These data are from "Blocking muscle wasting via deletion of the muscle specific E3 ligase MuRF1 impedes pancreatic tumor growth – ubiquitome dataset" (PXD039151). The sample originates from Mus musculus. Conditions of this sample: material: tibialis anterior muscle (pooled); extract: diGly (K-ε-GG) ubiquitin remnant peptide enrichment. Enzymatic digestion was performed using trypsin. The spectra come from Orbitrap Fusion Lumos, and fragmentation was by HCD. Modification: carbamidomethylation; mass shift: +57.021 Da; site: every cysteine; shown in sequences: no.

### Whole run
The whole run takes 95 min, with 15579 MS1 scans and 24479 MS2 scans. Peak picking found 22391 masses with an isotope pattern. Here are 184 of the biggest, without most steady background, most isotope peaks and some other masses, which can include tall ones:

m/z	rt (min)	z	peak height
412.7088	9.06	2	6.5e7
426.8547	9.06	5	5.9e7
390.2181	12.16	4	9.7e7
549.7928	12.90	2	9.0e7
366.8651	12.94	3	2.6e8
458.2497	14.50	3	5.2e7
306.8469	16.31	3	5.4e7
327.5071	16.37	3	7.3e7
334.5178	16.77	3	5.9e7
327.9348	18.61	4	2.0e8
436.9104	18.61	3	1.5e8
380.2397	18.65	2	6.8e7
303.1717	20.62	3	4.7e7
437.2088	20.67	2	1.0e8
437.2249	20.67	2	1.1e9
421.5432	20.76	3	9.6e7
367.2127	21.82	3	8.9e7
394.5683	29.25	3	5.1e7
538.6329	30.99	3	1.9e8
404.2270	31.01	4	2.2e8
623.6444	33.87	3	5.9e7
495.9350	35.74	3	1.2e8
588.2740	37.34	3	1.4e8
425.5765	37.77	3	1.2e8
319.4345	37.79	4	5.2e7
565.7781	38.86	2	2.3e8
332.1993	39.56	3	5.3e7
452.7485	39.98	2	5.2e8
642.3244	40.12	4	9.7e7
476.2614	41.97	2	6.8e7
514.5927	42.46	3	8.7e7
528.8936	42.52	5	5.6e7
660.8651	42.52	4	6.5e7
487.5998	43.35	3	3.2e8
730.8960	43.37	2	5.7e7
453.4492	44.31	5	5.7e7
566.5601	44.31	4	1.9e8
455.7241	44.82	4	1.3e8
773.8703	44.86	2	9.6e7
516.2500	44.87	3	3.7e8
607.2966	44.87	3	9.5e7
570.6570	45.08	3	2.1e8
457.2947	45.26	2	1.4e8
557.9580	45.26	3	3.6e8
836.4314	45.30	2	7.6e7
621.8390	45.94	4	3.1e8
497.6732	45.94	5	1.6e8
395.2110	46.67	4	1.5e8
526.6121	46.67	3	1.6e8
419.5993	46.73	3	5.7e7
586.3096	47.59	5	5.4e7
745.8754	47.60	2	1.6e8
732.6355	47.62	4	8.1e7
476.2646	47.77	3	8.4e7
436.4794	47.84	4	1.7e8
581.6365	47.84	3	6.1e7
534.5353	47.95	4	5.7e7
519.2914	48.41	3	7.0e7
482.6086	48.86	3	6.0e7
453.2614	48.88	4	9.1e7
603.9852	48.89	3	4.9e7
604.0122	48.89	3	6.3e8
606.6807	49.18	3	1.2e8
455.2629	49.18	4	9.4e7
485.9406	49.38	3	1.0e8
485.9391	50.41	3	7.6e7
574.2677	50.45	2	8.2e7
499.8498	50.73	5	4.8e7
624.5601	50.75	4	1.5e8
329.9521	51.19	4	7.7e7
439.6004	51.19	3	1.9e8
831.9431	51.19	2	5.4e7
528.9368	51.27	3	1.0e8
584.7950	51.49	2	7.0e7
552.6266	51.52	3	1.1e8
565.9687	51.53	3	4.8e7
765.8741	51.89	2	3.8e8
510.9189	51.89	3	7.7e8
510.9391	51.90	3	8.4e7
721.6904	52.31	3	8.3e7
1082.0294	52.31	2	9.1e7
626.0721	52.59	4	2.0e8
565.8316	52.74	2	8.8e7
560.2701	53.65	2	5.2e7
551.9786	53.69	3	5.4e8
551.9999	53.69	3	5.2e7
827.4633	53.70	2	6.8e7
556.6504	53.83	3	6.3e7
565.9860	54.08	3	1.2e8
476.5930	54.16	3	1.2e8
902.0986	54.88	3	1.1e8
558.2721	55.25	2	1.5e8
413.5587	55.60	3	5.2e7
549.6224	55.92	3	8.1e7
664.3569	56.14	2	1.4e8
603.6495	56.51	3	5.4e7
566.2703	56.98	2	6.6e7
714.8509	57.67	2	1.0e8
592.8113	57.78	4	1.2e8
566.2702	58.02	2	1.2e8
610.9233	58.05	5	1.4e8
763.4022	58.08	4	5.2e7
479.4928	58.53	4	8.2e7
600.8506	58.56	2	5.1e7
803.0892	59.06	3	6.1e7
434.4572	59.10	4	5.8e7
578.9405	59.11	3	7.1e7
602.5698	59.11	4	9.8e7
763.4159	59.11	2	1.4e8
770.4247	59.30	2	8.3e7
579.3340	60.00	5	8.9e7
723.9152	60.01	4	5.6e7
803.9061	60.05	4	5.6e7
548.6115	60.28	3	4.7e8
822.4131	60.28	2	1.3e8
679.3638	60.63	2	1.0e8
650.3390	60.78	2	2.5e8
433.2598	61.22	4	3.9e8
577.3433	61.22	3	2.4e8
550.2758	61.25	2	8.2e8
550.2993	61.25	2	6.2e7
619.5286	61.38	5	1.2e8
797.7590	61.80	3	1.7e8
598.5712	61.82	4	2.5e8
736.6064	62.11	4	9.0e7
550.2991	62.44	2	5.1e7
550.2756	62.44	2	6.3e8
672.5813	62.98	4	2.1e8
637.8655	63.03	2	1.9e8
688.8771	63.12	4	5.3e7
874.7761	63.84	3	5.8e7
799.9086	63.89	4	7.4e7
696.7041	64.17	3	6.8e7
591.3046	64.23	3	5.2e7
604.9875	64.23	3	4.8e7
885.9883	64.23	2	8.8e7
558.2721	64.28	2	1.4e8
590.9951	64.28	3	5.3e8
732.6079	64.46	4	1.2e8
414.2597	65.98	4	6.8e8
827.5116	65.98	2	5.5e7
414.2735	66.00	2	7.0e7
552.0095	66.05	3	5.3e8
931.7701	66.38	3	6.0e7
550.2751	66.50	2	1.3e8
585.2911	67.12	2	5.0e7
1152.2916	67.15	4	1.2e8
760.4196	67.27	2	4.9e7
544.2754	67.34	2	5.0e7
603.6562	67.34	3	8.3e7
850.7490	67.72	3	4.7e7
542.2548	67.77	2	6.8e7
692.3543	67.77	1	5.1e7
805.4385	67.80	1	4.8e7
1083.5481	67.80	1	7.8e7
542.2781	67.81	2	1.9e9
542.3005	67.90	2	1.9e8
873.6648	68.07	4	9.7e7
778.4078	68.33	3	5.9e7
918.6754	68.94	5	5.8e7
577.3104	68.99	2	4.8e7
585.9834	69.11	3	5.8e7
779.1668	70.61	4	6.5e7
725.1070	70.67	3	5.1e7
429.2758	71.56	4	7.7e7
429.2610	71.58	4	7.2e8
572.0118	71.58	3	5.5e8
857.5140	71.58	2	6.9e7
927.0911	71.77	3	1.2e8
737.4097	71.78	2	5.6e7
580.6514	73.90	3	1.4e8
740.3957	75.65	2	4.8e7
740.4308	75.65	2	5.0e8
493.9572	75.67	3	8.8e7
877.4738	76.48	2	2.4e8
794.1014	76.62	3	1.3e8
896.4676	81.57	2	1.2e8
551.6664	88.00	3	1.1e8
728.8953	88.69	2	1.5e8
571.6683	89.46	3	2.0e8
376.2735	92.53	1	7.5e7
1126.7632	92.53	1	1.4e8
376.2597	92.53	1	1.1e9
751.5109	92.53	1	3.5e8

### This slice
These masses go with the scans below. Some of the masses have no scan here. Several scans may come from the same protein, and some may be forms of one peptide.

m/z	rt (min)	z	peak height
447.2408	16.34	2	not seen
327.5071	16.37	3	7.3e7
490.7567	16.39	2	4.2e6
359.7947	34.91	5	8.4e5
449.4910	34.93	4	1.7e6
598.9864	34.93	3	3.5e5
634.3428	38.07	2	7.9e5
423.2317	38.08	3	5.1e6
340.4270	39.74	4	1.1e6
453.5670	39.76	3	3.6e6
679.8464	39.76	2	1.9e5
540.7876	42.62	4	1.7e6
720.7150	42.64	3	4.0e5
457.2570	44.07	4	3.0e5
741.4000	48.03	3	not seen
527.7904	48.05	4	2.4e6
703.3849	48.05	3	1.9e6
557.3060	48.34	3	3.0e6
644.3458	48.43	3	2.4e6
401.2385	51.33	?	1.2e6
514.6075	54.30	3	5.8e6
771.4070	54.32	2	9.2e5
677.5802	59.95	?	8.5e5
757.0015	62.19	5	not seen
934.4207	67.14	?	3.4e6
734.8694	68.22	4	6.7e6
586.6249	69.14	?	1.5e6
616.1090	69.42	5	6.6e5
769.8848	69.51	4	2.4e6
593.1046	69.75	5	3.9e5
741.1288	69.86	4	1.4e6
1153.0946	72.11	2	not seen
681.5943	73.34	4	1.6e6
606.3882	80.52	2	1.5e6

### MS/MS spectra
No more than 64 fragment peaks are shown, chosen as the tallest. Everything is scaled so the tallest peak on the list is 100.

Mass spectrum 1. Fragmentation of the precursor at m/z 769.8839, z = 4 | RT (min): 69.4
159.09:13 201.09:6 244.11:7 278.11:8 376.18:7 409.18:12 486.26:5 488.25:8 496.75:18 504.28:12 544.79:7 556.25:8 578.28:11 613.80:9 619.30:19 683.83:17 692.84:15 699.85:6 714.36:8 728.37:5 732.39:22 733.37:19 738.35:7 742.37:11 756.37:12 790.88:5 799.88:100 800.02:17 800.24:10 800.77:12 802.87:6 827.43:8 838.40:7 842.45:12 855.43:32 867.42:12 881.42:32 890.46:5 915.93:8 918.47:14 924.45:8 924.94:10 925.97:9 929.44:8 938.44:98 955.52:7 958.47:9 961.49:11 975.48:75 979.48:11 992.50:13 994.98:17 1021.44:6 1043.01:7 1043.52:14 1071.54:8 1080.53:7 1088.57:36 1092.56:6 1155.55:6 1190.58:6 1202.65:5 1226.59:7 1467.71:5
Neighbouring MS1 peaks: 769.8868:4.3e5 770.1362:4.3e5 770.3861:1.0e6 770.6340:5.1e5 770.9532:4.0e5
Assignments: 159.09 = immonium W, 201.09 = b(2)+, 244.11 = GW internal, 278.11 = YN internal, 409.18 = b(4)+, 486.26 = y(3)-H2O+, 488.25 = y(7)++, 496.75 = b(9)++, 504.28 = y(3)+, 544.79 = y(8)++, 556.25 = b(5)+, 578.28 = b(10)++, 613.80 = b(11)++, 619.30 = y(4)+, 683.83 = b(13)-H2O++, 692.84 = b(13)++, 728.37 = a(7)+, 732.39 = y(5)+, 733.37 = b(14)-H2O++, 738.35 = b(7)-H2O+, 742.37 = b(14)++, 756.37 = b(7)+, 790.88 = b(15)-H2O++, 799.88 = b(15)++, 827.43 = a(8)+, 855.43 = b(8)+, 881.42 = b(16)++, 918.47 = y(6)+, 925.97 = y(15)++, 929.44 = b(17)-H2O++, 938.44 = b(17)++, 958.47 = y(7)-NH3+, 961.49 = y(16)++, 975.48 = y(7)+, 992.50 = b(9)+, 994.98 = b(18)++, 1043.01 = y(17)++, 1043.52 = y(17)++ isotope, 1071.54 = y(8)-NH3+, 1088.57 = y(8)+, 1155.55 = b(10)+, 1226.59 = b(11)+
Peptide call: AEAHFSLVHYAGTVDYNIIGWLDK(gg)N(deam)K
Match confidence: 0.90
Protein: Myosin-4 (Myh4, Q5SX39)

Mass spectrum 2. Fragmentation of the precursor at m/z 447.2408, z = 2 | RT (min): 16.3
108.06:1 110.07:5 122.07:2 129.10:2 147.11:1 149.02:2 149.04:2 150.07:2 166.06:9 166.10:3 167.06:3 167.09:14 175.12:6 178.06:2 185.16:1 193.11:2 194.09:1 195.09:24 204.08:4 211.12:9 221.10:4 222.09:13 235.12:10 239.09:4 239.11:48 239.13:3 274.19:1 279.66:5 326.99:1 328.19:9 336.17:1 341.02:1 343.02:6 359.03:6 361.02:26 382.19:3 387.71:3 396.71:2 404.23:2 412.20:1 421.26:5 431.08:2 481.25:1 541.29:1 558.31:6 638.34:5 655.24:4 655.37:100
Assignments: 110.07 = immonium H, 175.12 = y(1)+, 211.12 = a(2)+, 221.10 = b(2)-H2O+, 235.12 = HP internal, 239.11 = b(2)+, 274.19 = y(2)+, 279.66 = y(4)++, 328.19 = y(5)++, 336.17 = b(3)+, 382.19 = PHF internal, 396.71 = y(6)++, 404.23 = y(3)-NH3+, 421.26 = y(3)+, 481.25 = PHFV internal, 541.29 = y(4)-NH3+, 558.31 = y(4)+, 638.34 = y(5)-NH3+, 655.37 = y(5)+
Peptide call: THPHFVR
Match confidence: 0.99
Protein: Myosin-4 (Myh4, Q5SX39) (or a close relative)

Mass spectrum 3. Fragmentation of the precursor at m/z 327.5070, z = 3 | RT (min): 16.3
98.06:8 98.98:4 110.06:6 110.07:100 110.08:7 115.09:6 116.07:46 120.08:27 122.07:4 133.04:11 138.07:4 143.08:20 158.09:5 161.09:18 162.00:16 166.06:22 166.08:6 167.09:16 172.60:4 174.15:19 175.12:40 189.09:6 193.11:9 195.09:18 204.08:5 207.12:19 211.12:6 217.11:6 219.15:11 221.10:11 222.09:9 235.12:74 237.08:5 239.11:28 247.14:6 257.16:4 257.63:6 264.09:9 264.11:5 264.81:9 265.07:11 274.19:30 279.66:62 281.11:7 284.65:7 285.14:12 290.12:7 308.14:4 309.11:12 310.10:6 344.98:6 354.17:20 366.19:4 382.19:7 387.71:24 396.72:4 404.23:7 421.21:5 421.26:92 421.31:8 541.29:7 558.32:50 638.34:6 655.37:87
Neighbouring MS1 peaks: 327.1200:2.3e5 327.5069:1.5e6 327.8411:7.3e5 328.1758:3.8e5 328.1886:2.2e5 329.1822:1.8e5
Against scan 2, this peptide measures about 87.03 Da heavier. Shared peaks include that scan's y(1)+, y(2)+, y(3)+, y(4)+, y(4)++, y(5)+ and y(6)++.
Assignments: 110.07 = immonium H, 120.08 = immonium F, 158.09 = y(1)-NH3+, 161.09 = a(2)+, 175.12 = y(1)+, 189.09 = b(2)+, 207.12 = HP-CO internal, 211.12 = TH-CO internal, 219.15 = FV-CO internal, 221.10 = TH-H2O internal, 235.12 = HP internal, 239.11 = TH internal, 247.14 = FV internal, 257.16 = y(2)-NH3+, 264.81 = y(6)+++, 274.19 = y(2)+, 279.66 = y(4)++, 285.14 = HF internal, 308.14 = b(3)-H2O+, 354.17 = b(6)++, 382.19 = PHF internal, 396.72 = y(6)++, 404.23 = y(3)-NH3+, 421.26 = y(3)+, 541.29 = y(4)-NH3+, 558.32 = y(4)+, 638.34 = y(5)-NH3+, 655.37 = y(5)+
Peptide call: STHPHFVR
Match confidence: 0.99
Protein: Myosin-4 (Myh4, Q5SX39) (or a close relative)

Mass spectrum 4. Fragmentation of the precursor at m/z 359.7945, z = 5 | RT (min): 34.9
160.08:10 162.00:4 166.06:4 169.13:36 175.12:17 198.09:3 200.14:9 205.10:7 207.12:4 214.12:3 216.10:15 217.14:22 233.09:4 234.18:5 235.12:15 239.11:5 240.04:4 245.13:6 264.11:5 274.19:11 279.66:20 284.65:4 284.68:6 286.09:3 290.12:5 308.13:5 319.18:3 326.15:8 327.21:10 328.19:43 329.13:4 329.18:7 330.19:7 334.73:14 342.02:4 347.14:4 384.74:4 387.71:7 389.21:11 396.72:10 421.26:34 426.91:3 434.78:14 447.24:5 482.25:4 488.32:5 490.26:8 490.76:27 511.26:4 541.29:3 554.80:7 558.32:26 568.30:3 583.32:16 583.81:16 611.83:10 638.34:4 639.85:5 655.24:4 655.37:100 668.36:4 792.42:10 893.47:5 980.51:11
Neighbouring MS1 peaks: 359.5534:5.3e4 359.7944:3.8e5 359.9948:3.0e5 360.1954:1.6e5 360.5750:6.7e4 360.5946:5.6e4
Compared with scan 3, the neutral mass is about 814.44 Da heavier. The peaks in common include scan 3's y(1)+, y(2)+, y(3)+, y(4)+, y(4)++, y(5)+ and y(6)++.
Assignments: 175.12 = y(1)+, 198.09 = TN-H2O internal, 205.10 = MT-CO internal, 207.12 = HP-CO internal, 216.10 = TN internal, 217.14 = a(2)+, 233.09 = MT internal, 235.12 = HP internal, 239.11 = TH internal, 245.13 = b(2)+, 274.19 = y(2)+, 279.66 = y(4)++, 308.13 = STH-H2O internal, 326.15 = STH internal, 328.19 = y(5)++, 329.13 = MTN-H2O internal, 329.18 = TNL internal, 347.14 = MTN internal, 396.72 = y(6)++, 421.26 = y(3)+, 447.24 = y(7)++, 490.76 = y(8)++, 541.29 = y(4)-NH3+, 558.32 = y(4)+, 611.83 = y(9)++, 638.34 = y(5)-NH3+, 655.37 = y(5)+, 668.36 = y(10)++, 792.42 = y(6)+, 893.47 = y(7)+, 980.51 = y(8)+
Peptide call: LMTNLK(gg)STHPHFVR
Match confidence: 0.99
Protein: Myosin-4 (Myh4, Q5SX39)

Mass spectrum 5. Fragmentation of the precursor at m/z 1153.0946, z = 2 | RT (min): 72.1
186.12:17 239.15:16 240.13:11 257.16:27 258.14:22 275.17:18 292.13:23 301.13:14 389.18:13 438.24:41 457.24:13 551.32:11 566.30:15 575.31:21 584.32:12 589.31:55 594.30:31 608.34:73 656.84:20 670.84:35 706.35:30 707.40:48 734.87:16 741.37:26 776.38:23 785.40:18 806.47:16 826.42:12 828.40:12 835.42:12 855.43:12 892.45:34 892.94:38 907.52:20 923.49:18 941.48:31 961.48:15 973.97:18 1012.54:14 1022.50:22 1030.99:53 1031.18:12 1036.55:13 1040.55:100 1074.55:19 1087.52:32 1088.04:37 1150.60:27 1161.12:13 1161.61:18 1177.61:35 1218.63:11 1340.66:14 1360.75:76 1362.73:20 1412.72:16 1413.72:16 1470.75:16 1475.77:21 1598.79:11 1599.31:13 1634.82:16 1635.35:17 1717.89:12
Assignments: 186.12 = b(2)+, 239.15 = b(3)-H2O+, 240.13 = b(3)-NH3+, 257.16 = b(3)+, 258.14 = GTV internal, 292.13 = YAG internal, 301.13 = HY internal, 457.24 = b(5)+, 566.30 = a(6)+, 589.31 = b(11)++, 594.30 = b(6)+, 670.84 = b(12)++, 706.35 = b(13)++, 734.87 = b(14)++, 741.37 = b(7)+, 776.38 = b(15)-H2O++, 785.40 = b(15)++, 826.42 = b(16)-NH3++, 828.40 = b(8)+, 892.45 = b(17)++, 941.48 = b(9)+, 973.97 = b(18)++, 1030.99 = b(19)++, 1040.55 = b(10)+, 1087.52 = b(20)++, 1177.61 = b(11)+, 1340.66 = b(12)+
Peptide call: GKAEAHFSLVHYAGTVDYNII
Match confidence: 0.90
Protein: Myosin-4 (Myh4, Q5SX39)

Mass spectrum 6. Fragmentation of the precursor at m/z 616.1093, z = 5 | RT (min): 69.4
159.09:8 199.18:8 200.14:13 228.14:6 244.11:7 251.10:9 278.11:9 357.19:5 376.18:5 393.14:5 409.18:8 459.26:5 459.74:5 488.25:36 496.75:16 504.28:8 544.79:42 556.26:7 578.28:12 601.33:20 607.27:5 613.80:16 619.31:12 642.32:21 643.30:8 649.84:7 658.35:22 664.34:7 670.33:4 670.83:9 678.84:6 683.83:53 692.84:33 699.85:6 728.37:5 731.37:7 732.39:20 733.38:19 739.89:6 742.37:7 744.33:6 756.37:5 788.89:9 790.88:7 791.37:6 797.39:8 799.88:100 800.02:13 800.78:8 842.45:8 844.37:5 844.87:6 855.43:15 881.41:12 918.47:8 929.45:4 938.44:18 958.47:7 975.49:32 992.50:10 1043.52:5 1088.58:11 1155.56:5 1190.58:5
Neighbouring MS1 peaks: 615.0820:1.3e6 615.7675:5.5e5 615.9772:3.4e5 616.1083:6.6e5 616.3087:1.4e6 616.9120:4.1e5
Same neutral mass as scan 1, at another charge and at about the same time. Recurring here: scan 1's y(3)+, y(4)+, y(5)+, y(6)+, y(7)+, y(7)++, y(8)+ and y(8)++.
Assignments: 159.09 = immonium W, 200.14 = NI-CO internal, 228.14 = NI internal, 244.11 = GW internal, 278.11 = YN internal, 357.19 = IGW internal, 393.14 = DYN internal, 409.18 = b(4)+, 459.74 = y(6)++, 488.25 = y(7)++, 496.75 = b(9)++, 504.28 = y(3)+, 544.79 = y(8)++, 556.26 = b(5)+, 578.28 = b(10)++, 601.33 = y(9)++, 613.80 = b(11)++, 619.31 = y(4)+, 642.32 = b(12)++, 649.84 = y(10)-NH3++, 658.35 = y(10)++, 683.83 = b(13)-H2O++, 692.84 = b(13)++, 728.37 = a(7)+, 731.37 = y(11)-NH3++, 732.39 = y(5)+, 733.38 = b(14)-H2O++, 739.89 = y(11)++, 742.37 = b(14)++, 756.37 = b(7)+, 788.89 = y(12)-NH3++, 790.88 = b(15)-H2O++, 797.39 = y(12)++, 799.88 = b(15)++, 855.43 = b(8)+, 881.41 = b(16)++, 918.47 = y(6)+, 929.45 = b(17)-H2O++, 938.44 = b(17)++, 958.47 = y(7)-NH3+, 975.49 = y(7)+, 992.50 = b(9)+, 1088.58 = y(8)+, 1155.56 = b(10)+
Peptide call: AEAHFSLVHYAGTVDYNIIGWLDK(gg)N(deam)K
Match confidence: 0.90
Protein: Myosin-4 (Myh4, Q5SX39)

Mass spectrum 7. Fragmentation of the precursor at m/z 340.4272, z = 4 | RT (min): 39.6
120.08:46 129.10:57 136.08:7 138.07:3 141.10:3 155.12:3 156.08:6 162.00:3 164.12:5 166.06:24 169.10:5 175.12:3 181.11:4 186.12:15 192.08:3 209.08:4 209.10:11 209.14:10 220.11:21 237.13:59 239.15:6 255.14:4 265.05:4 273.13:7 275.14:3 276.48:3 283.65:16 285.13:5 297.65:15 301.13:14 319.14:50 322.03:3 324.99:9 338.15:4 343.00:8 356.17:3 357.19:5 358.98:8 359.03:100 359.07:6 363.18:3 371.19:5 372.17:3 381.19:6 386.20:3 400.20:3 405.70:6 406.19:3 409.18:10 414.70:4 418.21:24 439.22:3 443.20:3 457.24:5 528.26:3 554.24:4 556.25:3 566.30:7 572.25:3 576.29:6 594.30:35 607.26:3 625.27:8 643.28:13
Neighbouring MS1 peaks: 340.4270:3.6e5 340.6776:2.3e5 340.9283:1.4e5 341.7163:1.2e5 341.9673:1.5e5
Relative to scan 5, this peptide measures about 946.49 Da lighter. The peaks in common include that scan's b(2)+, b(5)+ and b(6)+.
Assignments: 120.08 = b(3)-H2O++, 136.08 = immonium Y, 169.10 = b(2)-NH3+, 186.12 = b(2)+, 239.15 = b(3)-H2O+, 297.65 = b(6)++, 301.13 = y(2)-H2O+, 319.14 = y(2)+, 338.15 = EAH internal, 356.17 = AHF internal, 371.19 = b(7)++, 372.17 = HFS internal, 386.20 = b(4)+, 400.20 = y(3)-H2O+, 405.70 = b(8)-H2O++, 406.19 = b(8)-NH3++, 409.18 = AEAH internal, 414.70 = b(8)++, 418.21 = y(3)+, 439.22 = b(5)-H2O+, 443.20 = AHFS internal, 457.24 = b(5)+, 566.30 = a(6)+, 576.29 = b(6)-H2O+, 594.30 = b(6)+
Peptide call: GKAEAHFSLVHY
Match confidence: 0.99
Protein: Myosin-4 (Myh4, Q5SX39) (or a close relative)

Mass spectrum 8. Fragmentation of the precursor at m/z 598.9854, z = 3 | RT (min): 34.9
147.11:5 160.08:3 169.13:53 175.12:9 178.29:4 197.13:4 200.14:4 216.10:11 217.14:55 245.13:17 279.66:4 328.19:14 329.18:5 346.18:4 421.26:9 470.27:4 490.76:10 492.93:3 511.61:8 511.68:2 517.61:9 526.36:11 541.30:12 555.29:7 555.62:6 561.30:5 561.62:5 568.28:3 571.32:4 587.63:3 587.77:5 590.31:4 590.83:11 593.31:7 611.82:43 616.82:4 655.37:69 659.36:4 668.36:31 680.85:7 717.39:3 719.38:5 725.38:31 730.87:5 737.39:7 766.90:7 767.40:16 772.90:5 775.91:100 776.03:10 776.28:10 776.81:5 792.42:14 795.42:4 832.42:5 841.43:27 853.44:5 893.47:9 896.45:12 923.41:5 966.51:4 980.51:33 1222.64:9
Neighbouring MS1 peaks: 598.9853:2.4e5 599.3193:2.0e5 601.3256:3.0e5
The same neutral mass as scan 4, at another charge and at about the same time. Recurring here: that scan's y(5)+, y(5)++, y(6)+, y(7)+, y(8)+, y(8)++, y(9)++ and y(10)++.
Assignments: 175.12 = y(1)+, 216.10 = TN internal, 217.14 = a(2)+, 245.13 = b(2)+, 279.66 = y(4)++, 328.19 = y(5)++, 329.18 = TNL internal, 346.18 = b(3)+, 421.26 = y(3)+, 470.27 = NLK(gg) internal, 490.76 = y(8)++, 517.61 = y(12)+++, 541.30 = y(4)-NH3+, 555.29 = b(5)-H2O+, 568.28 = K(gg)STH internal, 571.32 = TNLK(gg) internal, 593.31 = precursor-NH3+++, 611.82 = y(9)++, 655.37 = y(5)+, 659.36 = y(10)-H2O++, 668.36 = y(10)++, 725.38 = y(11)++, 766.90 = y(12)-H2O++, 767.40 = y(12)-NH3++, 775.91 = y(12)++, 792.42 = y(6)+, 832.42 = y(13)-H2O++, 841.43 = y(13)++, 893.47 = y(7)+, 980.51 = y(8)+, 1222.64 = y(9)+
Peptide call: LMTNLK(gg)STHPHFVR
Match confidence: 0.99
Protein: Myosin-4 (Myh4, Q5SX39)

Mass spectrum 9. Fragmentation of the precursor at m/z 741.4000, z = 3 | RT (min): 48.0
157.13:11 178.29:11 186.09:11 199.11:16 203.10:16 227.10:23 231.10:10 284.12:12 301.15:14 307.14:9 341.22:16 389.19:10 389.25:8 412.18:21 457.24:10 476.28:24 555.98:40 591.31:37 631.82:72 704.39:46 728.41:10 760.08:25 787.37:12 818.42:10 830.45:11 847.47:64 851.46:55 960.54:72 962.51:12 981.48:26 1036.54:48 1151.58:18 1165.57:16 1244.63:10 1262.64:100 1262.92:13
Assignments: 186.09 = NA internal, 199.11 = PE-CO internal, 227.10 = PE internal, 284.12 = PEG internal, 389.25 = y(2)+, 412.18 = PEGQ internal, 476.28 = y(3)+, 591.31 = y(4)+, 631.82 = y(10)++, 704.39 = y(5)+, 830.45 = b(8)-NH3+, 847.47 = b(8)+, 851.46 = y(6)+, 960.54 = b(9)+, 1036.54 = y(8)+, 1165.57 = y(9)+, 1244.63 = y(10)-H2O+, 1262.64 = y(10)+
Peptide call: YKVLNASAIPEGQFIDSK(gg)K
Match confidence: 0.95
Protein: Myosin-4 (Myh4, Q5SX39) (or a close relative)

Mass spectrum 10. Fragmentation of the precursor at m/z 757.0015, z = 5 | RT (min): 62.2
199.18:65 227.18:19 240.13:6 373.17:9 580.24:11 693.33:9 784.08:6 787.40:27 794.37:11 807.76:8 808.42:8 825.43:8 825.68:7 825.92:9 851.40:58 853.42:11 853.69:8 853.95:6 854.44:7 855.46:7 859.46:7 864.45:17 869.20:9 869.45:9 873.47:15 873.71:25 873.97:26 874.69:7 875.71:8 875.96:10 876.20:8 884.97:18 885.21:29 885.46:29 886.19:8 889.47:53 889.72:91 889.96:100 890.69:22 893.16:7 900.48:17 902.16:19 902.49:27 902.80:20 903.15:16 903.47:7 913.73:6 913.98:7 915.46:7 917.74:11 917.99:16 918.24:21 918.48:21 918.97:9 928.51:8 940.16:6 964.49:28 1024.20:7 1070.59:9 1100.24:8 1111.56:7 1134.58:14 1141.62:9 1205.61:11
Assignments: 199.18 = a(2)+, 227.18 = b(2)+, 373.17 = GSID internal, 580.24 = y(4)+, 693.33 = y(5)+, 787.40 = y(7)-CH4SO+, 794.37 = y(6)+, 851.40 = y(7)+, 855.46 = y(15)-NH3++, 859.46 = b(22)+++, 900.48 = y(8)-CH4SO+, 902.16 = b(24)+++, 964.49 = y(8)+, 1070.59 = y(10)-CH4SO+, 1134.58 = y(10)+, 1141.62 = y(11)-CH4SO+, 1205.61 = y(11)+
Peptide call: LLGSIDIDHTQYKFGHTKVFFKAGLLGTLEEM(ox)R
Match confidence: 0.90
Protein: Myosin-4 (Myh4, Q5SX39)

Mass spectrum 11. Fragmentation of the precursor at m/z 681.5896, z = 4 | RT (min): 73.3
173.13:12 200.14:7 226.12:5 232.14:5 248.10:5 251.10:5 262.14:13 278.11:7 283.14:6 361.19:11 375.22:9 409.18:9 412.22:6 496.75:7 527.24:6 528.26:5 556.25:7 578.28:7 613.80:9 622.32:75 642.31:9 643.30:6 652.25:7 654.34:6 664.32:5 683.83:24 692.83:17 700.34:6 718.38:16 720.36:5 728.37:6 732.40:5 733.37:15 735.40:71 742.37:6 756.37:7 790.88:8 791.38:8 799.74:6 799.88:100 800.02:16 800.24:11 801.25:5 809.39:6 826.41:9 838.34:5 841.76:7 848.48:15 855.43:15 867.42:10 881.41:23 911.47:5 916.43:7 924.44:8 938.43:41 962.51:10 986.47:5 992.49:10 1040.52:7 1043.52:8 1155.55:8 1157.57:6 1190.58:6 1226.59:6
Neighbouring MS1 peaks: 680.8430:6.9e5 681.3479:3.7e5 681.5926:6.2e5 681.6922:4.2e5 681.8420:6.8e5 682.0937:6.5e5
Relative to scan 1, this peptide measures about 353.18 Da lighter. The peaks in common include that scan's b(10)++, b(11)+, b(11)++, b(13)++, b(14)++, b(15)++, b(16)++ and b(17)++. Moved by the same mass: that scan's y(7)+ to 622.32 (y(5)+ here), y(8)+ to 735.40 (y(6)+ here).
Assignments: 248.10 = GW(kyn) internal, 262.14 = y(2)+, 278.11 = YN internal, 361.19 = IGW(kyn) internal, 375.22 = y(3)+, 409.18 = b(4)+, 496.75 = b(9)++, 528.26 = a(5)+, 556.25 = b(5)+, 578.28 = b(10)++, 613.80 = b(11)++, 622.32 = y(5)+, 642.31 = b(12)++, 683.83 = b(13)-H2O++, 692.83 = b(13)++, 718.38 = y(6)-NH3+, 720.36 = b(20)+++, 728.37 = a(7)+, 733.37 = b(14)-H2O++, 735.40 = y(6)+, 742.37 = b(14)++, 756.37 = b(7)+, 790.88 = b(15)-H2O++, 791.38 = b(15)-H2O++ isotope, 799.88 = b(15)++, 841.76 = y(22)+++, 848.48 = y(7)+, 855.43 = b(8)+, 881.41 = b(16)++, 938.43 = b(17)++, 962.51 = y(8)+, 986.47 = b(18)-NH3++, 992.49 = b(9)+, 1155.55 = b(10)+, 1226.59 = b(11)+
Peptide call: AEAHFSLVHYAGTVDYNIIGW(kyn)LDK
Match confidence: 0.85
Protein: Myosin-4 (Myh4, Q5SX39)

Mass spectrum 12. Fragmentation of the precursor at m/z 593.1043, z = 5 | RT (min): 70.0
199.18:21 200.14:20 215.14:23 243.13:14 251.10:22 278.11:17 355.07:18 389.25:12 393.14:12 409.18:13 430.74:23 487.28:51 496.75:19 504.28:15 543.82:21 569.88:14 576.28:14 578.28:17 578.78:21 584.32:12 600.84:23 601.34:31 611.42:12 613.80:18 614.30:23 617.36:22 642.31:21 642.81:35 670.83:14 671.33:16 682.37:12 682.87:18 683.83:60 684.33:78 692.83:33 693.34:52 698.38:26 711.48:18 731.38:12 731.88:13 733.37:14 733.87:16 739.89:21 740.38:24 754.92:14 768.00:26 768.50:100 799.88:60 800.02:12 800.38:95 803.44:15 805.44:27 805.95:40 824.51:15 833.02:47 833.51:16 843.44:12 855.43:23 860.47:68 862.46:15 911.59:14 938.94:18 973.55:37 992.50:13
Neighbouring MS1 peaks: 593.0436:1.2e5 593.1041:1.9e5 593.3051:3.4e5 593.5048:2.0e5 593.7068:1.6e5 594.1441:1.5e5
Compared with scan 1, the neutral mass is about 115.02 Da lighter. Shared peaks include that scan's b(4)+, b(8)+, b(9)+, b(9)++, b(10)++, b(11)++, b(13)++ and b(15)++. Moved by the same mass: scan 1's y(3)+ to 389.25, y(4)+ to 504.28, y(5)+ to 617.36, y(6)+ to 803.44, y(7)+ to 860.47.
Assignments: 389.25 = y(3)+, 393.14 = DYN internal, 409.18 = b(4)+, 430.74 = y(7)++, 487.28 = y(8)++, 496.75 = b(9)++, 504.28 = y(4)+, 543.82 = y(9)++, 578.28 = b(10)++, 578.78 = b(10)++ isotope, 600.84 = y(10)++, 601.34 = y(10)++ isotope, 613.80 = b(11)++, 614.30 = b(11)++ isotope, 617.36 = y(5)+, 642.31 = b(12)++, 682.37 = y(11)++, 682.87 = y(11)++ isotope, 683.83 = b(13)-H2O++, 684.33 = b(13)-H2O++ isotope, 692.83 = b(13)++, 693.34 = b(13)++ isotope, 731.38 = y(12)-NH3++, 731.88 = y(12)-NH3++ isotope, 733.37 = b(14)-H2O++, 733.87 = b(14)-H2O++ isotope, 739.89 = y(12)++, 740.38 = y(12)++ isotope, 799.88 = b(15)++, 800.38 = b(15)++ isotope, 803.44 = y(6)+, 843.44 = y(7)-NH3+, 855.43 = b(8)+, 860.47 = y(7)+, 973.55 = y(8)+, 992.50 = b(9)+
Peptide call: AEAHFSLVHYAGTVDYNIIGWLDKNK
Match confidence: 0.99
Protein: Myosin-4 (Myh4, Q5SX39)

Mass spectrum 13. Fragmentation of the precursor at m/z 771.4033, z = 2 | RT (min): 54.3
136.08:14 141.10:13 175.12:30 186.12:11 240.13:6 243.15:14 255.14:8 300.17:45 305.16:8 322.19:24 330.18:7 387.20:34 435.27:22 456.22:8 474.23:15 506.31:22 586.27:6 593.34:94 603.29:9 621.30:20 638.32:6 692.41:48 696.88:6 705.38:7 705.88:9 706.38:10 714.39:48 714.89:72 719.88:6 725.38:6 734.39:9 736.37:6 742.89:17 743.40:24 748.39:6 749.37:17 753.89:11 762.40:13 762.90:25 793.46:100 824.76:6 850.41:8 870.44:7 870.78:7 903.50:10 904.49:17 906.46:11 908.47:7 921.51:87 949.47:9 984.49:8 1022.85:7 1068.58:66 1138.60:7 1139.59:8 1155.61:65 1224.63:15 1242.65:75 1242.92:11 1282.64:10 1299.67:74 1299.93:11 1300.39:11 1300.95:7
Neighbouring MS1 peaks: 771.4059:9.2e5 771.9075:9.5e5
Assignments: 175.12 = y(1)+, 300.17 = b(2)+, 305.16 = y(2)-NH3+, 322.19 = y(2)+, 387.20 = b(3)+, 435.27 = y(3)+, 456.22 = b(4)-H2O+, 474.23 = b(4)+, 506.31 = y(4)+, 593.34 = y(5)+, 603.29 = b(5)-H2O+, 621.30 = b(5)+, 692.41 = y(6)+, 749.37 = b(6)+, 762.40 = precursor-H2O++, 762.90 = precursor-NH3++, 793.46 = y(7)+, 850.41 = b(7)+, 903.50 = y(8)-H2O+, 904.49 = y(8)-NH3+, 921.51 = y(8)+, 949.47 = b(8)+, 1068.58 = y(9)+, 1138.60 = y(10)-NH3+, 1155.61 = y(10)+, 1224.63 = y(11)-H2O+, 1242.65 = y(11)+, 1282.64 = y(12)-NH3+, 1299.67 = y(12)+
Peptide call: K(gg)GSSFQTVSALFR
Match confidence: 0.90
Protein: Myosin-4 (Myh4, Q5SX39) (or a close relative)

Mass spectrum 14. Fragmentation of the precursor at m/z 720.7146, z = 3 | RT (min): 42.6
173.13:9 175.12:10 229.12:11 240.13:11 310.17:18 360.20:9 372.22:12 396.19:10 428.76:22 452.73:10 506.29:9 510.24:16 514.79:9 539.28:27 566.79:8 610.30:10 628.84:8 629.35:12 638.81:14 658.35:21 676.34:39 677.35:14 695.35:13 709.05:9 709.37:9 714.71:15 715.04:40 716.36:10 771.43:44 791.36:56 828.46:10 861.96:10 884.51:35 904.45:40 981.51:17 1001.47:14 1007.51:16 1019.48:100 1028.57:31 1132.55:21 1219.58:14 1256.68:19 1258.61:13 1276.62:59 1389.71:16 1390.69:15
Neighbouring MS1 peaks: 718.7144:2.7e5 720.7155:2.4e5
Assignments: 229.12 = ID internal, 310.17 = y(2)+, 396.19 = y(6)++, 452.73 = y(7)++, 510.24 = y(8)++, 514.79 = b(9)++, 539.28 = y(4)+, 566.79 = y(9)++, 610.30 = y(10)++, 628.84 = b(11)++, 638.81 = y(11)++, 658.35 = b(5)+, 676.34 = y(5)+, 695.35 = y(12)++, 714.71 = precursor-H2O+++, 715.04 = precursor-NH3+++, 771.43 = b(6)+, 791.36 = y(6)+, 861.96 = b(15)++, 884.51 = b(7)+, 904.45 = y(7)+, 1001.47 = y(8)-H2O+, 1007.51 = b(17)++, 1019.48 = y(8)+, 1028.57 = b(9)+, 1132.55 = y(9)+, 1219.58 = y(10)+, 1256.68 = b(11)+, 1258.61 = y(11)-H2O+, 1276.62 = y(11)+, 1389.71 = y(12)+
Peptide call: KASEK(gg)LLGSIDIDHTQYK
Match confidence: 0.90
Other possibilities: K(gg)ASEKLLGSIDIDHTQYK [0.10]
Protein: Myosin-4 (Myh4, Q5SX39) (or a close relative)

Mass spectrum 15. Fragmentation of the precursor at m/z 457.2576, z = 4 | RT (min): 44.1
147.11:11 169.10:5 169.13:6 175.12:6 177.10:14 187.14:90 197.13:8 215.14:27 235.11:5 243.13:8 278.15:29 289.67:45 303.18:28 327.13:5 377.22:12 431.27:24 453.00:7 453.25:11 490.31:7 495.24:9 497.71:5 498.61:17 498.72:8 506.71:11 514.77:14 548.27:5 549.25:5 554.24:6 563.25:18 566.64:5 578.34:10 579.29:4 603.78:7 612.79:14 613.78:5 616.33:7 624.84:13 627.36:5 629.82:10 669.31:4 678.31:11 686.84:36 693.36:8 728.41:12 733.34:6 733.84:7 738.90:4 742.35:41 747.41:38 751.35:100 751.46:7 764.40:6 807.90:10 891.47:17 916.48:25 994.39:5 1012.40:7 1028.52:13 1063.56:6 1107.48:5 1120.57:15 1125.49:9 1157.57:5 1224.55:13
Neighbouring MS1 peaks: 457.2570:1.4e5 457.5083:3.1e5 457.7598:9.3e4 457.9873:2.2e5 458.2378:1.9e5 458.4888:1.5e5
Assignments: 169.10 = b(2)-NH3+, 175.12 = y(1)+, 289.67 = y(4)++, 303.18 = y(2)+, 431.27 = y(3)+, 453.00 = precursor-NH3++++, 453.25 = precursor-NH3++++ isotope, 498.61 = y(12)+++, 566.64 = y(14)+++, 578.34 = y(4)+, 616.33 = b(11)-NH3++, 624.84 = b(11)++, 693.36 = y(5)+, 738.90 = y(12)-NH3++, 747.41 = y(12)++, 764.40 = y(6)+
Peptide call: KGFPSRILYADFKQR
Match confidence: 0.99
Protein: Myosin-4 (Myh4, Q5SX39) (or a close relative)
Likely interfering peptide: ITIENTEHYTHLVMK (4+, m/z 457.99): 147.11 = y(1)+, 215.14 = b(2)+, 278.15 = y(2)+, 377.22 = y(3)+, 490.31 = y(4)+, 627.36 = y(5)+, 728.41 = y(6)+, 891.47 = y(7)+, 1028.52 = y(8)+, 1157.57 = y(9)+

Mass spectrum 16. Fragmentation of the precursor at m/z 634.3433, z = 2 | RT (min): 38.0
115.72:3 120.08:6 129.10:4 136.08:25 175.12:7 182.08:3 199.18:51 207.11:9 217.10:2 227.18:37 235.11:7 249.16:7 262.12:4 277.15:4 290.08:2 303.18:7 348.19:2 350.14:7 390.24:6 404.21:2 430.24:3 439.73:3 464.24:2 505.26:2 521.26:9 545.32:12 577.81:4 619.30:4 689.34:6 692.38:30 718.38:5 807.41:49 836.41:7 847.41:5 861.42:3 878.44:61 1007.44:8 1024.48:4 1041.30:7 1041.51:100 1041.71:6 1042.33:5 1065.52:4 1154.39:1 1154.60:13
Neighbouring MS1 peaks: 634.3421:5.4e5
Assignments: 120.08 = immonium F, 136.08 = immonium Y, 175.12 = y(1)+, 199.18 = a(2)+, 207.11 = YA-CO internal, 227.18 = b(2)+, 235.11 = YA internal, 249.16 = LY-CO internal, 277.15 = LY internal, 303.18 = y(2)+, 348.19 = LYA internal, 350.14 = YAD internal, 390.24 = b(3)+, 404.21 = y(5)++, 439.73 = y(6)++, 521.26 = y(7)++, 545.32 = y(3)+, 577.81 = y(8)++, 692.38 = y(4)+, 807.41 = y(5)+, 861.42 = y(6)-NH3+, 878.44 = y(6)+, 1024.48 = y(7)-NH3+, 1041.51 = y(7)+, 1154.60 = y(8)+
Peptide call: ILYADFK(gg)QR
Match confidence: 0.99
Protein: Myosin-4 (Myh4, Q5SX39) (or a close relative)

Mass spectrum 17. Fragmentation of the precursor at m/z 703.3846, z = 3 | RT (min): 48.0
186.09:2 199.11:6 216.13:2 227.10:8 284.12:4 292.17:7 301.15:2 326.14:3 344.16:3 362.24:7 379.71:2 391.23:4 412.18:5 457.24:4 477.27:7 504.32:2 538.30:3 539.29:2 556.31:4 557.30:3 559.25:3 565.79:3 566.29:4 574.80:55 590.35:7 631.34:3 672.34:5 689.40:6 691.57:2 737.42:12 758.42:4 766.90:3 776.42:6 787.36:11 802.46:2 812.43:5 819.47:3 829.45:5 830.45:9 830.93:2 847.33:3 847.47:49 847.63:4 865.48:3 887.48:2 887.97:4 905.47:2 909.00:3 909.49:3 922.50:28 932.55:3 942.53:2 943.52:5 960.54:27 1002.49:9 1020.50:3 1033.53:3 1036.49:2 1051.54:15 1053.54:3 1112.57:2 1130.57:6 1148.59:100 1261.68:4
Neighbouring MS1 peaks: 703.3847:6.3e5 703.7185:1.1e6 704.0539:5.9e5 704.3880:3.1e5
Relative to scan 9, this peptide measures about 114.05 Da lighter. Shared peaks include scan 9's b(8)+ and b(9)+. Shifted by that mass: that scan's y(3)+ to 362.24, y(4)+ to 477.27, y(5)+ to 590.35, y(6)+ to 737.42, y(8)+ to 922.50.
Assignments: 186.09 = NA internal, 199.11 = PE-CO internal, 216.13 = SK internal, 227.10 = PE internal, 284.12 = PEG internal, 292.17 = b(2)+, 344.16 = NASA internal, 362.24 = y(3)+, 379.71 = b(7)-H2O++, 391.23 = b(3)+, 412.18 = PEGQ internal, 477.27 = y(4)+, 504.32 = b(4)+, 559.25 = PEGQF internal, 565.79 = y(10)-H2O++, 566.29 = y(10)-NH3++, 574.80 = y(10)++, 590.35 = y(5)+, 631.34 = y(11)++, 689.40 = b(6)+, 737.42 = y(6)+, 758.42 = b(7)-H2O+, 776.42 = b(7)+, 819.47 = a(8)+, 829.45 = b(8)-H2O+, 830.45 = b(8)-NH3+, 847.47 = b(8)+, 865.48 = y(7)+, 905.47 = y(8)-NH3+, 909.00 = y(17)++, 922.50 = y(8)+, 932.55 = a(9)+, 942.53 = b(9)-H2O+, 943.52 = b(9)-NH3+, 960.54 = b(9)+, 1033.53 = y(9)-H2O+, 1051.54 = y(9)+, 1130.57 = y(10)-H2O+, 1148.59 = y(10)+, 1261.68 = y(11)+
Peptide call: YKVLNASAIPEGQFIDSKK
Match confidence: 0.99
Protein: Myosin-4 (Myh4, Q5SX39) (or a close relative)

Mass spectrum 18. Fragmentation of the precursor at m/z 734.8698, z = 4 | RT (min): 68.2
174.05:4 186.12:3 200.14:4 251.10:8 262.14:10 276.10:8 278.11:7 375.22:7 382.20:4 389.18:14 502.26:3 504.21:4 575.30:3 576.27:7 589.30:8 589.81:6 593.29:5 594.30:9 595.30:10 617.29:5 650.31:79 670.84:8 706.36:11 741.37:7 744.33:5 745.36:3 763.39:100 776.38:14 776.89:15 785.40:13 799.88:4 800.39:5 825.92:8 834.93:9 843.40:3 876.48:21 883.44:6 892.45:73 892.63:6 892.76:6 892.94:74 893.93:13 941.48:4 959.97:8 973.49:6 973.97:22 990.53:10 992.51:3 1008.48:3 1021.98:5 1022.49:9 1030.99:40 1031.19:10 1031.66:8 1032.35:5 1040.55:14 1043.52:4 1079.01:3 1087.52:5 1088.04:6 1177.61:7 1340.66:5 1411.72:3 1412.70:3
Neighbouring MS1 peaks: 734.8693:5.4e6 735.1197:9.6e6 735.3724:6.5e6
Against scan 5, the neutral mass is about 631.28 Da heavier. Recurring here: that scan's b(12)+, b(12)++, b(13)++, b(15)++, b(17)++, b(18)++, b(19)++ and b(20)++.
Assignments: 186.12 = b(2)+, 200.14 = KA internal, 262.14 = y(2)+, 276.10 = GW(diox) internal, 278.11 = YN internal, 375.22 = y(3)+, 382.20 = y(6)++, 389.18 = IGW(diox) internal, 502.26 = IIGW(diox) internal, 504.21 = GW(diox)LD internal, 576.27 = y(4)-NH3+, 589.30 = b(11)++, 593.29 = y(4)+, 594.30 = b(6)+, 595.30 = b(17)+++, 650.31 = y(5)+, 670.84 = b(12)++, 706.36 = b(13)++, 741.37 = b(7)+, 763.39 = y(6)+, 776.38 = b(15)-H2O++, 776.89 = b(15)-NH3++, 785.40 = b(15)++, 825.92 = b(16)-H2O++, 834.93 = b(16)++, 876.48 = y(7)+, 883.44 = b(17)-H2O++, 892.45 = b(17)++, 941.48 = b(9)+, 973.49 = y(8)-NH3+, 973.97 = b(18)++, 990.53 = y(8)+, 1021.98 = b(19)-H2O++, 1022.49 = b(19)-NH3++, 1030.99 = b(19)++, 1040.55 = b(10)+, 1079.01 = b(20)-NH3++, 1087.52 = b(20)++, 1177.61 = b(11)+, 1340.66 = b(12)+, 1411.72 = b(13)+
Peptide call: GKAEAHFSLVHYAGTVDYNIIGW(diox)LDK
Match confidence: 0.90
Protein: Myosin-4 (Myh4, Q5SX39)

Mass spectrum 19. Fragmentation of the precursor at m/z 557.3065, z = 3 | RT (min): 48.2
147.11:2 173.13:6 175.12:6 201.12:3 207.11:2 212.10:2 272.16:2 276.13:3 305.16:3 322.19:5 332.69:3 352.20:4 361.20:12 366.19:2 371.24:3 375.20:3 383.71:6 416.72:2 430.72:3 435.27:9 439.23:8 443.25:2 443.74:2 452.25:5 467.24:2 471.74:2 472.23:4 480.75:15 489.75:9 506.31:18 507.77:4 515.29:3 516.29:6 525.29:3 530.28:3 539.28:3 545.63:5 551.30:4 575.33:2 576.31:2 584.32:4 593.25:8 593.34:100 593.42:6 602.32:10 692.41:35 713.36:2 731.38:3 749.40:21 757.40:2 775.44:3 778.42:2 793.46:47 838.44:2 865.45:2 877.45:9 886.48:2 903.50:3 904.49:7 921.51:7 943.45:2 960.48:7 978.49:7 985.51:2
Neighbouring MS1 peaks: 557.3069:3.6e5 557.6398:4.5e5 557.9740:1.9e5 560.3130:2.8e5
Compared with scan 13, the neutral mass is about 128.11 Da heavier. Recurring here: scan 13's y(1)+, y(2)+, y(3)+, y(4)+, y(5)+, y(6)+, y(7)+ and y(8)+. Shifted by that mass: scan 13's b(3)+ to 515.29 (b(4)+ here), b(5)+ to 749.40 (b(6)+ here), b(7)+ to 978.49 (b(8)+ here).
Assignments: 173.13 = TV-CO internal, 175.12 = y(1)+, 201.12 = TV internal, 272.16 = SAL internal, 276.13 = FQ internal, 305.16 = y(2)-NH3+, 322.19 = y(2)+, 366.19 = b(6)-H2O++, 371.24 = b(2)+, 375.20 = b(6)++, 430.72 = b(7)-NH3++, 435.27 = y(3)+, 439.23 = b(7)++, 452.25 = y(8)-H2O++, 480.75 = b(8)-H2O++, 489.75 = b(8)++, 506.31 = y(4)+, 515.29 = b(4)+, 530.28 = b(9)-H2O++, 551.30 = precursor-H2O+++, 575.33 = y(5)-H2O+, 576.31 = y(5)-NH3+, 584.32 = b(5)-H2O+, 593.34 = y(5)+, 602.32 = b(5)+, 692.41 = y(6)+, 731.38 = b(6)-H2O+, 749.40 = b(6)+, 775.44 = y(7)-H2O+, 793.46 = y(7)+, 877.45 = b(7)+, 903.50 = y(8)-H2O+, 904.49 = y(8)-NH3+, 921.51 = y(8)+, 960.48 = b(8)-H2O+, 978.49 = b(8)+
Peptide call: KK(gg)GSSFQTVSALFR
Match confidence: 0.80
Other possibilities: K(gg)KGSSFQTVSALFR [0.15]
Protein: Myosin-4 (Myh4, Q5SX39) (or a close relative)

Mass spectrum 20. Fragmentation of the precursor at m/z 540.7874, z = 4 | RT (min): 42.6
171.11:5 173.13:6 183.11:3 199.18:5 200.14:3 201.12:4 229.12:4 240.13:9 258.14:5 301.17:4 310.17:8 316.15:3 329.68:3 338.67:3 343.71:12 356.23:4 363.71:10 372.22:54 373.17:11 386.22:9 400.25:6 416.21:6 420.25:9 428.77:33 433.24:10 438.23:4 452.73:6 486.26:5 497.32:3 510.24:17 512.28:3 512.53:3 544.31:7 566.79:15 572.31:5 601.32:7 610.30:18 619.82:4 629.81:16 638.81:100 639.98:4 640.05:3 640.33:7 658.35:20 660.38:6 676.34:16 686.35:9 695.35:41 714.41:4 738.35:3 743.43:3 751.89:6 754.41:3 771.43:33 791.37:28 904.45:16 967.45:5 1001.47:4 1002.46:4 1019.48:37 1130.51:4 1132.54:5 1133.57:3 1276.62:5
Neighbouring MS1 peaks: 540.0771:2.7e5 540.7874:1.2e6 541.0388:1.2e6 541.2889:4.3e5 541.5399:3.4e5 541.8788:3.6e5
Same neutral mass as scan 14, in a different charge state and at about the same time. Shared peaks include scan 14's y(7)++, y(8)+, y(8)++, y(9)++, y(10)++, y(11)+, y(11)++ and y(12)++.
Assignments: 171.11 = LG internal, 173.13 = SI-CO internal, 183.11 = b(2)-NH3+, 200.14 = b(2)+, 201.12 = SI internal, 229.12 = ID internal, 240.13 = LGS-H2O internal, 258.14 = LGS internal, 310.17 = y(2)+, 316.15 = SID internal, 329.68 = b(5)++, 338.67 = y(5)++, 356.23 = K(gg)L internal, 373.17 = GSID internal, 386.22 = b(6)++, 416.21 = b(4)+, 438.23 = y(3)+, 452.73 = y(7)++, 510.24 = y(8)++, 566.79 = y(9)++, 610.30 = y(10)++, 629.81 = y(11)-H2O++, 638.81 = y(11)++, 658.35 = b(5)+, 676.34 = y(5)+, 686.35 = y(12)-H2O++, 695.35 = y(12)++, 751.89 = y(13)++, 754.41 = b(6)-NH3+, 771.43 = b(6)+, 791.37 = y(6)+, 904.45 = y(7)+, 1001.47 = y(8)-H2O+, 1019.48 = y(8)+, 1276.62 = y(11)+
Peptide call: KASEK(gg)LLGSIDIDHTQYK
Match confidence: 0.99
Protein: Myosin-4 (Myh4, Q5SX39) (or a close relative)

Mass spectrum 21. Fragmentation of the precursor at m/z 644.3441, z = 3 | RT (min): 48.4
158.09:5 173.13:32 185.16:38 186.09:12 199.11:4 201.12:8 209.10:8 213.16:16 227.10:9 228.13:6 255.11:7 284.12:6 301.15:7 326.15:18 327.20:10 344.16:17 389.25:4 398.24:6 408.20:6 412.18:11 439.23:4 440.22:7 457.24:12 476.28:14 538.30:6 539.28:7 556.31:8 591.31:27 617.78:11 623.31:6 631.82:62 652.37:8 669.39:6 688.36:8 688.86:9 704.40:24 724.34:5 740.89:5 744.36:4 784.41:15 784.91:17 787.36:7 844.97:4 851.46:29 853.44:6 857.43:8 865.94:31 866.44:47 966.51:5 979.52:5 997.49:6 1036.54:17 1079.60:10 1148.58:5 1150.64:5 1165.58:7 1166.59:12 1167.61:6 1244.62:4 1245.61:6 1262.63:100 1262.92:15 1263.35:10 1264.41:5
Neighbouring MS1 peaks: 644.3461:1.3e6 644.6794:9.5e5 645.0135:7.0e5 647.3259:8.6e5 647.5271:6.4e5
Relative to scan 9, this peptide measures about 291.17 Da lighter. The peaks in common include that scan's y(3)+, y(4)+, y(5)+, y(6)+, y(8)+, y(9)+, y(10)+ and y(10)++. Shifted by that mass: that scan's b(8)+ to 556.31 (b(6)+ here).
Assignments: 158.09 = NA-CO internal, 185.16 = a(2)+, 186.09 = NA internal, 199.11 = PE-CO internal, 213.16 = b(2)+, 227.10 = PE internal, 228.13 = LN internal, 284.12 = PEG internal, 327.20 = b(3)+, 344.16 = NASA internal, 389.25 = y(2)+, 398.24 = b(4)+, 412.18 = PEGQ internal, 476.28 = y(3)+, 538.30 = b(6)-H2O+, 539.28 = b(6)-NH3+, 556.31 = b(6)+, 591.31 = y(4)+, 623.31 = y(10)-NH3++, 631.82 = y(10)++, 652.37 = b(7)-NH3+, 669.39 = b(7)+, 688.36 = y(11)++, 688.86 = y(11)++ isotope, 704.40 = y(5)+, 851.46 = y(6)+, 979.52 = y(7)+, 1036.54 = y(8)+, 1165.58 = y(9)+, 1244.62 = y(10)-H2O+, 1245.61 = y(10)-NH3+, 1262.63 = y(10)+
Peptide call: VLNASAIPEGQFIDSK(gg)K
Match confidence: 0.90
Other possibilities: VLNASAIPEGQFIDSKK(gg) [0.05]
Protein: Myosin-4 (Myh4, Q5SX39) (or a close relative)

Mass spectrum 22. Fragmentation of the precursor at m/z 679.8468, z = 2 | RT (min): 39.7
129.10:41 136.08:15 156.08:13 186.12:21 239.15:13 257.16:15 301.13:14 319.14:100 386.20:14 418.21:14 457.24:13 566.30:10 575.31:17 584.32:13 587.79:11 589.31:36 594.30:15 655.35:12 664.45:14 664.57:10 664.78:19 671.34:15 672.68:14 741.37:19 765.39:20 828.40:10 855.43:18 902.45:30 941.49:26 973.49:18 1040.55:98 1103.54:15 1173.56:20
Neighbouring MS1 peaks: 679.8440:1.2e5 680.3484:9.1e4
The same neutral mass as scan 7, in a different charge state and at about the same time. The peaks in common include scan 7's b(2)+, b(4)+, b(5)+, b(6)+, y(2)+ and y(3)+.
Assignments: 136.08 = immonium Y, 186.12 = b(2)+, 239.15 = b(3)-H2O+, 257.16 = b(3)+, 301.13 = y(2)-H2O+, 319.14 = y(2)+, 386.20 = b(4)+, 418.21 = y(3)+, 457.24 = b(5)+, 566.30 = a(6)+, 589.31 = b(11)++, 594.30 = b(6)+, 741.37 = b(7)+, 765.39 = y(6)+, 828.40 = b(8)+, 902.45 = y(7)+, 941.49 = b(9)+, 973.49 = y(8)+, 1040.55 = b(10)+, 1173.56 = y(10)+
Peptide call: GKAEAHFSLVHY
Match confidence: 0.99
Protein: Myosin-4 (Myh4, Q5SX39) (or a close relative)

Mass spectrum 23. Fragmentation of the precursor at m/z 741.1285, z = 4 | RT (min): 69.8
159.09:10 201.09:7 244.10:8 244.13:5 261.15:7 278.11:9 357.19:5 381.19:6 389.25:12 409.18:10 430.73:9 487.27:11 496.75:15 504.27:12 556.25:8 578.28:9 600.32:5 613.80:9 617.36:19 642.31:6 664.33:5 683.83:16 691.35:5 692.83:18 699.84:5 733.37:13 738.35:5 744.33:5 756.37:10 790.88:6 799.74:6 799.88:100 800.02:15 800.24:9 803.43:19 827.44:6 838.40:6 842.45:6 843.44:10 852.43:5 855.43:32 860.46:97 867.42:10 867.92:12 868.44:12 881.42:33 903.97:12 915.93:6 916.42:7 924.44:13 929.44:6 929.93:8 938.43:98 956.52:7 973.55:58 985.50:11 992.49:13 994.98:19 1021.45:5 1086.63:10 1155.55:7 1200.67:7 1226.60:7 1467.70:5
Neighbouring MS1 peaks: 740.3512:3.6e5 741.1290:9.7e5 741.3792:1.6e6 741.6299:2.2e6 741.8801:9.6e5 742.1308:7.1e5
Same neutral mass as scan 12, in a different charge state and at about the same time. The peaks in common include that scan's y(3)+, y(4)+, y(5)+, y(6)+, y(7)+, y(7)++, y(8)+ and y(8)++.
Assignments: 159.09 = immonium W, 201.09 = b(2)+, 244.13 = a(3)+, 261.15 = y(2)+, 278.11 = YN internal, 357.19 = IGW internal, 381.19 = a(4)+, 389.25 = y(3)+, 409.18 = b(4)+, 430.73 = y(7)++, 487.27 = y(8)++, 496.75 = b(9)++, 504.27 = y(4)+, 556.25 = b(5)+, 578.28 = b(10)++, 613.80 = b(11)++, 617.36 = y(5)+, 642.31 = b(12)++, 683.83 = b(13)-H2O++, 692.83 = b(13)++, 733.37 = b(14)-H2O++, 738.35 = b(7)-H2O+, 756.37 = b(7)+, 790.88 = b(15)-H2O++, 799.88 = b(15)++, 803.43 = y(6)+, 827.44 = a(8)+, 842.45 = y(7)-H2O+, 843.44 = y(7)-NH3+, 855.43 = b(8)+, 860.46 = y(7)+, 868.44 = y(15)++, 881.42 = b(16)++, 903.97 = y(16)++, 929.44 = b(17)-H2O++, 929.93 = b(17)-NH3++, 938.43 = b(17)++, 956.52 = y(8)-NH3+, 973.55 = y(8)+, 985.50 = y(17)++, 992.49 = b(9)+, 994.98 = b(18)++, 1086.63 = y(9)+, 1155.55 = b(10)+, 1200.67 = y(10)+, 1226.60 = b(11)+
Peptide call: AEAHFSLVHYAGTVDYNIIGWLDKNK
Match confidence: 0.99
Protein: Myosin-4 (Myh4, Q5SX39)

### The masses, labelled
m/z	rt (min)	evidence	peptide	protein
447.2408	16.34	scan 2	THPHFVR	Myh4 (or a close relative)
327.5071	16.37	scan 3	STHPHFVR	Myh4 (or a close relative)
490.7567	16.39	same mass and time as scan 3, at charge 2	STHPHFVR	Myh4 (or a close relative)
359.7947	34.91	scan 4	LMTNLK(gg)STHPHFVR	Myh4
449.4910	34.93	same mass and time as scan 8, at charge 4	LMTNLK(gg)STHPHFVR	Myh4
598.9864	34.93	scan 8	LMTNLK(gg)STHPHFVR	Myh4
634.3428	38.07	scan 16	ILYADFK(gg)QR	Myh4 (or a close relative)
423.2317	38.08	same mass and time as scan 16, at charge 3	ILYADFK(gg)QR	Myh4 (or a close relative)
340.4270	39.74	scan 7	GKAEAHFSLVHY	Myh4 (or a close relative)
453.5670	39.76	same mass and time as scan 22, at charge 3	GKAEAHFSLVHY	Myh4 (or a close relative)
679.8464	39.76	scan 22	GKAEAHFSLVHY	Myh4 (or a close relative)
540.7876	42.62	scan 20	KASEK(gg)LLGSIDIDHTQYK	Myh4 (or a close relative)
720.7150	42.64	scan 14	KASEK(gg)LLGSIDIDHTQYK (site uncertain)	Myh4 (or a close relative)
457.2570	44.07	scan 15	KGFPSRILYADFKQR	Myh4 (or a close relative)
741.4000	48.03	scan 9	YKVLNASAIPEGQFIDSK(gg)K	Myh4 (or a close relative)
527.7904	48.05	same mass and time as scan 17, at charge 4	YKVLNASAIPEGQFIDSKK	Myh4 (or a close relative)
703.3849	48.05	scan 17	YKVLNASAIPEGQFIDSKK	Myh4 (or a close relative)
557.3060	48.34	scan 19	KK(gg)GSSFQTVSALFR (site uncertain)	Myh4 (or a close relative)
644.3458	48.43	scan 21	VLNASAIPEGQFIDSK(gg)K (site uncertain)	Myh4 (or a close relative)
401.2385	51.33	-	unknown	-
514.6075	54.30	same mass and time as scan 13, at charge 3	K(gg)GSSFQTVSALFR	Myh4 (or a close relative)
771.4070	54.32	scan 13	K(gg)GSSFQTVSALFR	Myh4 (or a close relative)
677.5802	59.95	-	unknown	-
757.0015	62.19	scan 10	LLGSIDIDHTQYKFGHTKVFFKAGLLGTLEEM(ox)R	Myh4
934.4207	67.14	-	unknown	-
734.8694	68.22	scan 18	GKAEAHFSLVHYAGTVDYNIIGW(diox)LDK	Myh4
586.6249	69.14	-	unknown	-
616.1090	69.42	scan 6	AEAHFSLVHYAGTVDYNIIGWLDK(gg)N(deam)K	Myh4
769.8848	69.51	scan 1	AEAHFSLVHYAGTVDYNIIGWLDK(gg)N(deam)K	Myh4
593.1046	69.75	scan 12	AEAHFSLVHYAGTVDYNIIGWLDKNK	Myh4
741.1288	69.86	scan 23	AEAHFSLVHYAGTVDYNIIGWLDKNK	Myh4
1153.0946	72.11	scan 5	GKAEAHFSLVHYAGTVDYNII	Myh4
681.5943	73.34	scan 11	AEAHFSLVHYAGTVDYNIIGW(kyn)LDK	Myh4
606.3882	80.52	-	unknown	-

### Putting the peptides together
- Scans 1, 2, 3, 4, 5, 6, 7, 8, 9, 10, 11, 12, 13, 14, 15, 16, 17, 18, 19, 20, 21, 22 and 23: 16 peptides of Myosin-4 (Myh4, Q5SX39). These scans cover residues 574-601, 643-656, 662-675 and 711-781 of its 1939 residues. 10 of the peptides could also come from a close relative.